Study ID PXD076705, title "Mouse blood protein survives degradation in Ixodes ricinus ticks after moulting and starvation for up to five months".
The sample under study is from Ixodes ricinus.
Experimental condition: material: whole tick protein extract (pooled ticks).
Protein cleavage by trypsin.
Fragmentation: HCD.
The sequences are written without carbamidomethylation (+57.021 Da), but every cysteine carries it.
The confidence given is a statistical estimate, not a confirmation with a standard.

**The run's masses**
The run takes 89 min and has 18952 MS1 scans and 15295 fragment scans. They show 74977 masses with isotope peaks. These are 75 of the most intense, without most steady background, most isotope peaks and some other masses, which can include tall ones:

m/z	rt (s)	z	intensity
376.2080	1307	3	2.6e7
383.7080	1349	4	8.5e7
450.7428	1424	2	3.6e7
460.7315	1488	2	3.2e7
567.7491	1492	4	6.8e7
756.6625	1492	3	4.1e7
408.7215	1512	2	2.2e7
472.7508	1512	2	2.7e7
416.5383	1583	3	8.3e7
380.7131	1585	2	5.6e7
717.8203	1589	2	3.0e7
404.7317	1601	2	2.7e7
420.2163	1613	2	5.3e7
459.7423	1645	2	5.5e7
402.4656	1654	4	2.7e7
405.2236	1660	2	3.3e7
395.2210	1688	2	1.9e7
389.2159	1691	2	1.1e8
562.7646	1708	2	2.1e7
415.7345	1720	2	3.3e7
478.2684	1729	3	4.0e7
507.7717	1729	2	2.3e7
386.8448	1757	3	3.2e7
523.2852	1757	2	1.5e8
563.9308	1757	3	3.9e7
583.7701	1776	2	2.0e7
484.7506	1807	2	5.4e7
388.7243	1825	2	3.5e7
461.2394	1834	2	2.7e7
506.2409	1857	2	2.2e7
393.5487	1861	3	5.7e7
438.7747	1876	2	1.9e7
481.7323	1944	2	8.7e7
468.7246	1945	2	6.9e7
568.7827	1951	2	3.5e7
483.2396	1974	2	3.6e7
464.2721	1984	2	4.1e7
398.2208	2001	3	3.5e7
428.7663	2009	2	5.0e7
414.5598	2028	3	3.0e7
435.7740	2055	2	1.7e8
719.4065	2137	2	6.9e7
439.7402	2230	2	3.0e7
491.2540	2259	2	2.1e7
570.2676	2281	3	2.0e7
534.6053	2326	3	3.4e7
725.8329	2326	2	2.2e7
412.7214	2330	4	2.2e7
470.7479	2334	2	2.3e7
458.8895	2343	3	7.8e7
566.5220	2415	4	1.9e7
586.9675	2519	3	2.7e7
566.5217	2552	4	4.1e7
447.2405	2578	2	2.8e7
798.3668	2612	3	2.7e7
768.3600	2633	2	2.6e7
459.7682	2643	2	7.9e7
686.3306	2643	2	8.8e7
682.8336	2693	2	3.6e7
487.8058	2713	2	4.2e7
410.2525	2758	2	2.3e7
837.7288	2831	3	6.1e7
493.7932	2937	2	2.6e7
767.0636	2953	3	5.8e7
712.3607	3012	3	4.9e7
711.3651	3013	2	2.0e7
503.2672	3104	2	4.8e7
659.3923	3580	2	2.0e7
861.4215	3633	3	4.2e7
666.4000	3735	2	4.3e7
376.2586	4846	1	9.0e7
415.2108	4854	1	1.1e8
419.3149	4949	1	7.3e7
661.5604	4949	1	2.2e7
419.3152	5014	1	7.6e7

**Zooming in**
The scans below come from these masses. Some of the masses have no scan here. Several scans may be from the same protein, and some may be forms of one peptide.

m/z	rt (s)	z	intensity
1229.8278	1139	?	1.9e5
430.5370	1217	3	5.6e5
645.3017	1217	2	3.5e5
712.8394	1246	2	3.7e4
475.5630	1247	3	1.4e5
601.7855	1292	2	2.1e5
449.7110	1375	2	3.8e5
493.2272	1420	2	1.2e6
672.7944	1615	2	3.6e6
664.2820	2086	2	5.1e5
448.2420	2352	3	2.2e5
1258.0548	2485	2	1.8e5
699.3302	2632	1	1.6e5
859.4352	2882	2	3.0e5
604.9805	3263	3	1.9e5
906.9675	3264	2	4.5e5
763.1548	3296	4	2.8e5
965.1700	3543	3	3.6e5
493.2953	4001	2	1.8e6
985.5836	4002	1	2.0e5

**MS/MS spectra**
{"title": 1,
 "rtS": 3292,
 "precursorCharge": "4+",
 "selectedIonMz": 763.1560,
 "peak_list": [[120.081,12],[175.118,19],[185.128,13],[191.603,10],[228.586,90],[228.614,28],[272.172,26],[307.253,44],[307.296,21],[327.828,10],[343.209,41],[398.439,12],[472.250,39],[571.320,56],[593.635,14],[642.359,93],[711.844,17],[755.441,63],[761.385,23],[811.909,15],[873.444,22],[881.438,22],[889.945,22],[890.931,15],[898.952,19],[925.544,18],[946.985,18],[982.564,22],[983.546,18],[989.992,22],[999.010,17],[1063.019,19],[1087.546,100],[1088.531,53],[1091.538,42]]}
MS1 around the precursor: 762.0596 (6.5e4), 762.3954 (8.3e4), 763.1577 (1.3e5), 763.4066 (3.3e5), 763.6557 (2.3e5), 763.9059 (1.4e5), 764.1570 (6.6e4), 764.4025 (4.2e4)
What it could be:
1. RYVLPEDVDPHTVTSSLSAGGLLAVEAPR (prob. 99%)
Peak assignments: 175.118 y1+ +R, 272.172 y2+ +P, 343.209 y3+ +A, 472.250 y4+ +E, 571.320 y5+ +V, 642.359 y6+ +A, 755.441 y7+ +L, 925.544 y9+ +GL, 982.564 y10+ +G, 873.444 b7+, 1087.546 b9+ +VD, 711.844 b12++ +PHT, 761.385 b13++ +V, 811.909 b14++ +T, 898.952 b16++ +SS, 999.010 b18++ +LS, 1063.019 b20++ +AG, 1091.538 b21++ +G, 889.945 b16-H2O++, 946.985 b17-NH3++, 989.992 b18-H2O++, 185.128 int LA

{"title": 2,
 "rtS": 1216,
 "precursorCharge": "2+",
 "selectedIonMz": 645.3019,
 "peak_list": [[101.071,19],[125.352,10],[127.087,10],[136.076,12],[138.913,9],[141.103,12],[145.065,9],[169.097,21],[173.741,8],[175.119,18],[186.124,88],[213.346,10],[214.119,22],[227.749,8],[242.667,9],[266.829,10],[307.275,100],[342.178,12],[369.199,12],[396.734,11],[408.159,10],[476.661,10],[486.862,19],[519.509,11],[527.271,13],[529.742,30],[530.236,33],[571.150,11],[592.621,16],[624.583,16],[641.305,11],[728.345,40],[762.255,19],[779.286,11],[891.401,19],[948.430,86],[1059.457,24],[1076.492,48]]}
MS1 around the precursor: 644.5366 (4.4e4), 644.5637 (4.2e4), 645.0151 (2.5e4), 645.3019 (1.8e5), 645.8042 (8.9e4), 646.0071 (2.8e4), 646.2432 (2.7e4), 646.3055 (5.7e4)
What it could be:
1. NVQGYSNSAGHR (prob. 99%)
Peak assignments: 175.119 y1+ +R, 369.199 y3+ +GH, 527.271 y5+ +SA, 728.345 y7+ +SN, 891.401 y8+ +Y, 948.430 y9+ +G, 1076.492 y10+ +Q, 214.119 b2+ +NV, 342.178 b3+ +Q, 1059.457 y10-NH3+, 529.742 y10-H2O++, 530.236 y10-NH3++, 186.124 a2+, 101.071 immonium Q, 136.076 immonium Y

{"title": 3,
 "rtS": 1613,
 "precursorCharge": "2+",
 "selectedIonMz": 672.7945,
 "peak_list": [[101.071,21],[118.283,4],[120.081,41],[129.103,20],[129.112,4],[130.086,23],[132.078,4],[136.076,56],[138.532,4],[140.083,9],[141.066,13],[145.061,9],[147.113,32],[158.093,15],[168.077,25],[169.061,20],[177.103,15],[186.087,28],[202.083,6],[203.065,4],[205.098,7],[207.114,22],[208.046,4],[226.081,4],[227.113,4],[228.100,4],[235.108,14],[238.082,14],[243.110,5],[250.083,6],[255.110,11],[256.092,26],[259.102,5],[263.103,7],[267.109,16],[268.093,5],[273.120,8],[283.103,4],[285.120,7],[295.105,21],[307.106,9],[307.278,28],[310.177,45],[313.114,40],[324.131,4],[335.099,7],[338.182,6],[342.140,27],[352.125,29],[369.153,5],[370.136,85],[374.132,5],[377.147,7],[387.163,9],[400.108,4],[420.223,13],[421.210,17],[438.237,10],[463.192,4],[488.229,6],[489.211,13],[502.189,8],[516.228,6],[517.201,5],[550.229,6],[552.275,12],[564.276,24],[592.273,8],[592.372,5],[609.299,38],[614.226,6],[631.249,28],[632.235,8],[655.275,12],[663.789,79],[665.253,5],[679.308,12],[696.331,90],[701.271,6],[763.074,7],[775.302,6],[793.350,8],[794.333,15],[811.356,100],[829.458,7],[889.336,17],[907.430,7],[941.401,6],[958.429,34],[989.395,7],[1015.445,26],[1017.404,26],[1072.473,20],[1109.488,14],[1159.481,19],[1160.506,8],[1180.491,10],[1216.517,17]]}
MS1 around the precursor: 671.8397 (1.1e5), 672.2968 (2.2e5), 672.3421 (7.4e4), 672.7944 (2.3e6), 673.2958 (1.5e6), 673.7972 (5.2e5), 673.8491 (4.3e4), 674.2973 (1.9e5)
What it could be:
1. QGSGGFDSGNQYK (prob. 99%)
Peak assignments: 147.113 y1+ +K, 310.177 y2+ +Y, 438.237 y3+ +Q, 552.275 y4+ +N, 609.299 y5+ +G, 696.331 y6+ +S, 811.356 y7+ +D, 958.429 y8+ +F, 1015.445 y9+ +G, 1072.473 y10+ +G, 1216.517 y12+ +GS, 186.087 b2+ +QG, 273.120 b3+ +S, 387.163 b5+ +GG, 129.103 y1-H2O+, 130.086 y1-NH3+, 420.223 y3-H2O+, 421.210 y3-NH3+, 592.273 y5-NH3+, 679.308 y6-NH3+, 793.350 y7-H2O+, 794.333 y7-NH3+, 941.401 y8-NH3+, 168.077 b2-H2O+, 169.061 b2-NH3+, 255.110 b3-H2O+, 256.092 b3-NH3+, 313.114 b4-NH3+, 369.153 b5-H2O+, 370.136 b5-NH3+, 516.228 b6-H2O+, 517.201 b6-NH3+, 631.249 b7-H2O+, 632.235 b7-NH3+, 775.302 b9-H2O+, 889.336 b10-H2O+, 1017.404 b11-H2O+, 101.071 a1+, 158.093 a2+, 663.789 precursor-H2O++, 145.061 int GS, 177.103 int GF-CO, 202.083 int GSG, 203.065 int DS, 205.098 int GF, 235.108 int FD-CO, 243.110 int NQ, 259.102 int SGN, 263.103 int FD, 374.132 int DSGN, 377.147 int GGFD, 463.192 int GNQY, 120.081 immonium F, 136.076 immonium Y

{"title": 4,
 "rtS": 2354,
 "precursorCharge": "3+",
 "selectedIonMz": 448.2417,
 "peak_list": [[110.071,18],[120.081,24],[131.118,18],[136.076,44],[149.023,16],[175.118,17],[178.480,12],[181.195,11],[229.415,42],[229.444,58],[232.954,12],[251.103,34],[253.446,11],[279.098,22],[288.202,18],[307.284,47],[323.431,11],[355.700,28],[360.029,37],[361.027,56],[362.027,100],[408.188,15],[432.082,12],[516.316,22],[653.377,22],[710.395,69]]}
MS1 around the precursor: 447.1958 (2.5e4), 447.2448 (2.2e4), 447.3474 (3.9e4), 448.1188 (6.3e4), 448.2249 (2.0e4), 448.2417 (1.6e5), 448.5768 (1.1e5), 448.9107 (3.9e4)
What it could be:
1. LQDYIGHVELR (prob. 90%)
Peak assignments: 175.118 y1+ +R, 288.202 y2+ +L, 516.316 y4+ +VE, 653.377 y5+ +H, 710.395 y6+ +G, 355.700 y6++, 110.071 immonium H, 136.076 immonium Y

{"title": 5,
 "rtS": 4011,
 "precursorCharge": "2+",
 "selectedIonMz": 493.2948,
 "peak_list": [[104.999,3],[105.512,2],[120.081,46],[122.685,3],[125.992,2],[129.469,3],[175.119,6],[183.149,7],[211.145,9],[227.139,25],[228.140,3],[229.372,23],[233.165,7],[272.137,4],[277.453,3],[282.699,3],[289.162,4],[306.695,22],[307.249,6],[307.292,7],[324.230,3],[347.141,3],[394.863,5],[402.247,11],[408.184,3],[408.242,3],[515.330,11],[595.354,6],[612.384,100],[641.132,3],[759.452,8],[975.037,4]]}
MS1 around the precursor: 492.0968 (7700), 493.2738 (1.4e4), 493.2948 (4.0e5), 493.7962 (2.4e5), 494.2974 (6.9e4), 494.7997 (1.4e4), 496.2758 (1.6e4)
What it could be:
1. (ac)-ALFPLLNR (prob. 99%)
Peak assignments: 175.119 y1+ +R, 289.162 y2+ +N, 402.247 y3+ +L, 515.330 y4+ +L, 612.384 y5+ +P, 306.695 y5++, 759.452 y6+ +F, 227.139 b2+ +(ac)-AL, 272.137 y2-NH3+, 595.354 y5-NH3+, 183.149 int PL-CO, 211.145 int PL, 324.230 int PLL, 120.081 immonium F

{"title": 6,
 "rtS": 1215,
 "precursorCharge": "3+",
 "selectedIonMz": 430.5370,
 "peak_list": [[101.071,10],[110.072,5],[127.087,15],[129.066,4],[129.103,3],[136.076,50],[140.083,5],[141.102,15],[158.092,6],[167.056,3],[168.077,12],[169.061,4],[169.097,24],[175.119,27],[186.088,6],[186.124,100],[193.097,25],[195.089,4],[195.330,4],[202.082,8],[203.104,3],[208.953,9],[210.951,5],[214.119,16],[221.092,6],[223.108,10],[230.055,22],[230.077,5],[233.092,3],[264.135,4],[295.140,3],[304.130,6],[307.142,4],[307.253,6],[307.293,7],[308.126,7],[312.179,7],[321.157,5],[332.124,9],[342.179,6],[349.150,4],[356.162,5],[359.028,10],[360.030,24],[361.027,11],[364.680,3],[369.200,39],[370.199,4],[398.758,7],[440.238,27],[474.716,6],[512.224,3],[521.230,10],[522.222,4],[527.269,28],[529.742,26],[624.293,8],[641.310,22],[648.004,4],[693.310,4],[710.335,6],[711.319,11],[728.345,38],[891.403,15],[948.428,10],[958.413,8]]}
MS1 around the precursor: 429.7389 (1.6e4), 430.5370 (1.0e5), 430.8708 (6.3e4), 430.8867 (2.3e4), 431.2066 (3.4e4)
Same neutral mass as scan 2, at another charge and at about the same time. The peaks in common include that scan's b2+, b3+, y1+, y3+, y5+, y7+, y8+ and y9+.
What it could be:
1. NVQGYSNSAGHR (prob. 99%)
Peak assignments: 175.119 y1+ +R, 312.179 y2+ +H, 369.200 y3+ +G, 440.238 y4+ +A, 527.269 y5+ +S, 264.135 y5++, 641.310 y6+ +N, 321.157 y6++, 728.345 y7+ +S, 364.680 y7++, 891.403 y8+ +Y, 948.428 y9+ +G, 474.716 y9++, 214.119 b2+ +NV, 342.179 b3+ +Q, 158.092 y1-NH3+, 624.293 y6-NH3+, 710.335 y7-H2O+, 711.319 y7-NH3+, 356.162 y7-NH3++, 529.742 y10-H2O++, 186.124 a2+, 129.066 int AG, 186.088 int QG, 193.097 int GY-CO, 195.089 int GH, 202.082 int SN, 221.092 int GY, 308.126 int GYS, 349.150 int QGY, 101.071 immonium Q, 110.072 immonium H, 136.076 immonium Y

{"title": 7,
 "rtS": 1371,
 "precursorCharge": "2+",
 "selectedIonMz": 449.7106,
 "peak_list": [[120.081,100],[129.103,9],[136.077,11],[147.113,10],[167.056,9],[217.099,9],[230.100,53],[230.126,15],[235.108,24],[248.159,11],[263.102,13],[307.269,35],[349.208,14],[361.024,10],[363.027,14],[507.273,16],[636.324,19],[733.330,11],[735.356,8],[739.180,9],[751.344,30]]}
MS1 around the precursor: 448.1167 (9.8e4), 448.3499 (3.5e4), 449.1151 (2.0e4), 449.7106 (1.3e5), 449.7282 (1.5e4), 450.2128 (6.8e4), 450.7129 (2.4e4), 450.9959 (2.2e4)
What it could be:
1. FDESATTK (prob. 99%)
Peak assignments: 147.113 y1+ +K, 248.159 y2+ +T, 349.208 y3+ +T, 507.273 y5+ +SA, 636.324 y6+ +E, 751.344 y7+ +D, 263.102 b2+ +FD, 129.103 y1-H2O+, 733.330 y7-H2O+, 235.108 a2+, 120.081 immonium F

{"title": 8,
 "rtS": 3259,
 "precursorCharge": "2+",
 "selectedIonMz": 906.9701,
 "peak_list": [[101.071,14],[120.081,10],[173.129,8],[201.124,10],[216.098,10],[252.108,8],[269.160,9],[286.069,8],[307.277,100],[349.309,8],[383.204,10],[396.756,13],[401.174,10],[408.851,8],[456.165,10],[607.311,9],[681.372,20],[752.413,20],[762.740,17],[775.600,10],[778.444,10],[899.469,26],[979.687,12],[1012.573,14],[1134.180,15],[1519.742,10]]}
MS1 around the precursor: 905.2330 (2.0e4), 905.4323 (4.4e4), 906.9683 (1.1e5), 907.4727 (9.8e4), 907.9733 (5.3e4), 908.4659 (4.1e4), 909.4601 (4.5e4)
What it could be:
1. NTQTQDLLFAGQLNHL (prob. 90%)
Peak assignments: 269.160 y2+ +HL, 383.204 y3+ +N, 681.372 y6+ +GQL, 752.413 y7+ +A, 899.469 y8+ +F, 1012.573 y9+ +L, 216.098 b2+ +NT, 607.311 y5-NH3+, 101.071 immonium Q, 120.081 immonium F

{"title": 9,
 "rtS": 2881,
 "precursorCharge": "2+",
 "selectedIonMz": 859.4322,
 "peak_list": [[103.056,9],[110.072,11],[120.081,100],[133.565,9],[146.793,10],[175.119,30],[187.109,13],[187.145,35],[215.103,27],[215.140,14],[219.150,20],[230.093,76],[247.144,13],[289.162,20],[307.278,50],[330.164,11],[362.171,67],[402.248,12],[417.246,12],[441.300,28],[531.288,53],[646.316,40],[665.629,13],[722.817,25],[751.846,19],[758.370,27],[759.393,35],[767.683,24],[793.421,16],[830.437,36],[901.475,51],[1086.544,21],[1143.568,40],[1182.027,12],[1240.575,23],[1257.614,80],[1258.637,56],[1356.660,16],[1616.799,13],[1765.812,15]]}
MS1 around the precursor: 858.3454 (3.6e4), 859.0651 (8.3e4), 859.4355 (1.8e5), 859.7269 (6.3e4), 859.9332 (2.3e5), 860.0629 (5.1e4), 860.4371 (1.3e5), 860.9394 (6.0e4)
What it could be:
1. VDFVNGGQAAIDEINR (prob. 99%)
Peak assignments: 175.119 y1+ +R, 289.162 y2+ +N, 402.248 y3+ +I, 531.288 y4+ +E, 646.316 y5+ +D, 759.393 y6+ +I, 830.437 y7+ +A, 901.475 y8+ +A, 1086.544 y10+ +GQ, 1143.568 y11+ +G, 1257.614 y12+ +N, 215.103 b2+ +VD, 362.171 b3+ +F, 1240.575 y12-NH3+, 187.109 a2+, 219.150 int FV-CO, 247.144 int FV, 120.081 immonium F

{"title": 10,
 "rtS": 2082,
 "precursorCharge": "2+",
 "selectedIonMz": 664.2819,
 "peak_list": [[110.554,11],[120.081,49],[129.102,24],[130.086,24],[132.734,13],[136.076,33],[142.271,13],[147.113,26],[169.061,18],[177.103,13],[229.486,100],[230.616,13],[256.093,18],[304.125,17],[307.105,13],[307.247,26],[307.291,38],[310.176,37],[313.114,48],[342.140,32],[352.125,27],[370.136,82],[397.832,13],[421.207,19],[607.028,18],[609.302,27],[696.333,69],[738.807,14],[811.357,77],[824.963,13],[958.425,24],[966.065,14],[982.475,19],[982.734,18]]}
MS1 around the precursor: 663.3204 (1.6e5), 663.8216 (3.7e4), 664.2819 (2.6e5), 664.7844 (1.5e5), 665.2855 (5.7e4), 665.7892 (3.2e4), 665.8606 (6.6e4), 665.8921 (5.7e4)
Compared with scan 3, the neutral mass is about 17.03 Da lighter. Recurring here: that scan's y1+, y2+, y5+, y6+, y7+ and y8+. Moved by the same mass: scan 3's b2+ to 169.061, b3+ to 256.093, b5+ to 370.136.
What it could be:
1. (pyro)-QGSGGFDSGNQYK (prob. 99%)
Peak assignments: 147.113 y1+ +K, 310.176 y2+ +Y, 609.302 y5+ +GNQ, 696.333 y6+ +S, 811.357 y7+ +D, 958.425 y8+ +F, 169.061 b2+ +(pyro)-QG, 256.093 b3+ +S, 313.114 b4+ +G, 370.136 b5+ +G, 129.102 y1-H2O+, 130.086 y1-NH3+, 421.207 y3-NH3+, 352.125 b5-H2O+, 342.140 a5+, 120.081 immonium F, 136.076 immonium Y

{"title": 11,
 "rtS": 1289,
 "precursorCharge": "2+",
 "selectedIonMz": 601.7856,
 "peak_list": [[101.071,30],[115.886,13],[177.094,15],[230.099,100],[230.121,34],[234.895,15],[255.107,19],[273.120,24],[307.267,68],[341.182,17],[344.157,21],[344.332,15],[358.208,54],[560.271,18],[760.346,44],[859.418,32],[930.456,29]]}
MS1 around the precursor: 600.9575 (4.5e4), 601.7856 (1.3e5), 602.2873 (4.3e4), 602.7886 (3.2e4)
What it could be:
1. GSQAVEASDPNK (prob. 90%)
Peak assignments: 358.208 y3+ +PNK, 560.271 y5+ +SD, 760.346 y7+ +EA, 859.418 y8+ +V, 930.456 y9+ +A, 273.120 b3+ +GSQ, 344.157 b4+ +A, 341.182 y3-NH3+, 255.107 b3-H2O+, 101.071 immonium Q

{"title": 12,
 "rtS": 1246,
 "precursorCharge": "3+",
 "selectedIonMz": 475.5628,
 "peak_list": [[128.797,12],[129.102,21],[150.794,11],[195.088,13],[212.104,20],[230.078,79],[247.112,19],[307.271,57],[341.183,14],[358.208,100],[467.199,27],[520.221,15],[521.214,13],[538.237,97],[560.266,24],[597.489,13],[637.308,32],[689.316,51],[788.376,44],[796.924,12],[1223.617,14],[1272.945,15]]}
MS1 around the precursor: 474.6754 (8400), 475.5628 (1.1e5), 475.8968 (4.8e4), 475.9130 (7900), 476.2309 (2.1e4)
What it could be:
1. GHGSQAVVESDPNK (prob. 99%)
Peak assignments: 358.208 y3+ +PNK, 560.266 y5+ +SD, 689.316 y6+ +E, 788.376 y7+ +V, 195.088 b2+ +GH, 467.199 b5+ +GSQ, 538.237 b6+ +A, 637.308 b7+ +V, 129.102 y1-H2O+, 341.183 y3-NH3+, 520.221 b6-H2O+, 521.214 b6-NH3+, 212.104 int PN

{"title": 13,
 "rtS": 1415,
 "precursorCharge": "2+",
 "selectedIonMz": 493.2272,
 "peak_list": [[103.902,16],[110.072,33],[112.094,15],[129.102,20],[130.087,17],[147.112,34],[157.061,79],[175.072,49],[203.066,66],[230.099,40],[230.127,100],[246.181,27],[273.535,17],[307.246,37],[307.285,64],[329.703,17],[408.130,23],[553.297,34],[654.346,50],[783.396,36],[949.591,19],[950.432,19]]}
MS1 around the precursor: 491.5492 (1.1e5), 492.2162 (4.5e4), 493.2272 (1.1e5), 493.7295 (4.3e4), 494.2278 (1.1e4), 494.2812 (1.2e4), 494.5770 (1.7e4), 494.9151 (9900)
What it could be:
1. SDETGSYVK (prob. 95%)
Peak assignments: 147.112 y1+ +K, 246.181 y2+ +V, 553.297 y5+ +GSY, 654.346 y6+ +T, 783.396 y7+ +E, 203.066 b2+ +SD, 129.102 y1-H2O+, 130.087 y1-NH3+, 175.072 a2+

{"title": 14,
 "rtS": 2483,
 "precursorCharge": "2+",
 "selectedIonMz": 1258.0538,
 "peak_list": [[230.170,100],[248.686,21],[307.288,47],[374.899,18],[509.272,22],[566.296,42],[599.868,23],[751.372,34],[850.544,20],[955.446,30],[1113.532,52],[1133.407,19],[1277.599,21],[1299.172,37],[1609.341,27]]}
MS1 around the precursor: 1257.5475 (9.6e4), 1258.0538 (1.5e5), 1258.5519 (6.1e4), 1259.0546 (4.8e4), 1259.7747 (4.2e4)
What it could be:
1. NSQGFSSSSNNQYGTGFGQGSAGFK with an M+1 precursor (prob. 40%)
2. DSQGFSSSSNNQYGTGFGQGSAGFK (prob. 20%)
The fragments do not clearly separate these candidates.
Peak assignments (best match): 509.272 y5+, 566.296 y6+ +G, 751.372 y8+ +GQ, 1113.532 y12+

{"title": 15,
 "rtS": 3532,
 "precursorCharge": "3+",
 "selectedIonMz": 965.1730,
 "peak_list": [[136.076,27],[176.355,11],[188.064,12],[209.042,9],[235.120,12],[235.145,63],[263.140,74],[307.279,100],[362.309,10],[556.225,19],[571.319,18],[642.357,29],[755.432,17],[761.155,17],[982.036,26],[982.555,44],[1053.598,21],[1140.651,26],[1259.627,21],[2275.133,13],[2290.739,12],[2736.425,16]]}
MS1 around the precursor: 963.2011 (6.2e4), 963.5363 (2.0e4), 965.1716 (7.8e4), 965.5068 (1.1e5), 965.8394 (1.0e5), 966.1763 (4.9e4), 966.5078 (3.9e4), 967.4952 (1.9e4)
Against scan 1, this peptide measures about 156.10 Da lighter. The peaks in common include that scan's y5+, y6+, y7+ and y10+.
What it could be:
1. YVLPEDVDPHTVTSSLSAGGLLAVEAPR (prob. 90%)
Peak assignments: 571.319 y5+, 642.357 y6+ +A, 755.432 y7+ +L, 982.555 y10+ +GGL, 1053.598 y11+ +A, 1140.651 y12+ +S, 982.036 y20++, 1259.627 y25++, 263.140 b2+ +YV, 2275.133 y23-NH3+, 235.145 a2+, 235.120 int PH, 556.225 int PEDVD, 136.076 immonium Y

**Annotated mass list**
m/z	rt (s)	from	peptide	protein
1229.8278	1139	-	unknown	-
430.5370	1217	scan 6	NVQGYSNSAGHR	Putative glycine rich protein (A0A147BV67)
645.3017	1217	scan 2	NVQGYSNSAGHR	Putative glycine rich protein (A0A147BV67)
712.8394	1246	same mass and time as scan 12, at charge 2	GHGSQAVVESDPNK	Putative alpha crystallins (V5HGY8)
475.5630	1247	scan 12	GHGSQAVVESDPNK	Putative alpha crystallins (V5HGY8)
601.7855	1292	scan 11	GSQAVEASDPNK	a variant or close relative of Putative alpha crystallins (V5HGY8)
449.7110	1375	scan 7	FDESATTK	a variant or close relative of Iripin-5 (A0A0K8RJ89)
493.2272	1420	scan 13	SDETGSYVK	Putative alpha crystallins (V5HGY8)
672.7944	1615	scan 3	QGSGGFDSGNQYK	Putative glycine rich protein (A0A147BV67)
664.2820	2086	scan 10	(pyro)-QGSGGFDSGNQYK	Putative glycine rich protein (A0A147BV67)
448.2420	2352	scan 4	LQDYIGHVELR	Iripin-5 (A0A0K8RJ89)
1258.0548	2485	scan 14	NSQGFSSSSNNQYGTGFGQGSAGFK with an M+1 precursor (only a guess)	a variant or close relative of Putative glycine rich protein (A0A147BV67), if the peptide is right
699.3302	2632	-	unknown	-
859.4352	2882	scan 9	VDFVNGGQAAIDEINR	a variant or close relative of Iripin-5 (A0A0K8RJ89)
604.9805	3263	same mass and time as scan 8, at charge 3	NTQTQDLLFAGQLNHL	a variant or close relative of Iripin-5 (A0A0K8RJ89)
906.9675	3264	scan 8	NTQTQDLLFAGQLNHL	a variant or close relative of Iripin-5 (A0A0K8RJ89)
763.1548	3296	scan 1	RYVLPEDVDPHTVTSSLSAGGLLAVEAPR	Putative alpha crystallins (V5HGY8)
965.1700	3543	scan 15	YVLPEDVDPHTVTSSLSAGGLLAVEAPR	Putative alpha crystallins (V5HGY8)
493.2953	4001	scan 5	(ac)-ALFPLLNR	Putative alpha crystallins (V5HGY8)
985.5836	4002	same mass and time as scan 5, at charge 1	(ac)-ALFPLLNR	Putative alpha crystallins (V5HGY8)

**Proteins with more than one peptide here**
- Scans 1, 5, 11, 12, 13 and 15: 6 peptides of Putative alpha crystallins (V5HGY8) or of its close relatives.
- Scans 2, 3, 6 and 10: 2 peptides of Putative glycine rich protein (A0A147BV67). These scans cover residues 79-103 of its 156 residues. Scan 14 may belong here too.
- Scans 4, 7, 8 and 9: 4 peptides of Iripin-5 (A0A0K8RJ89) or of its close relatives.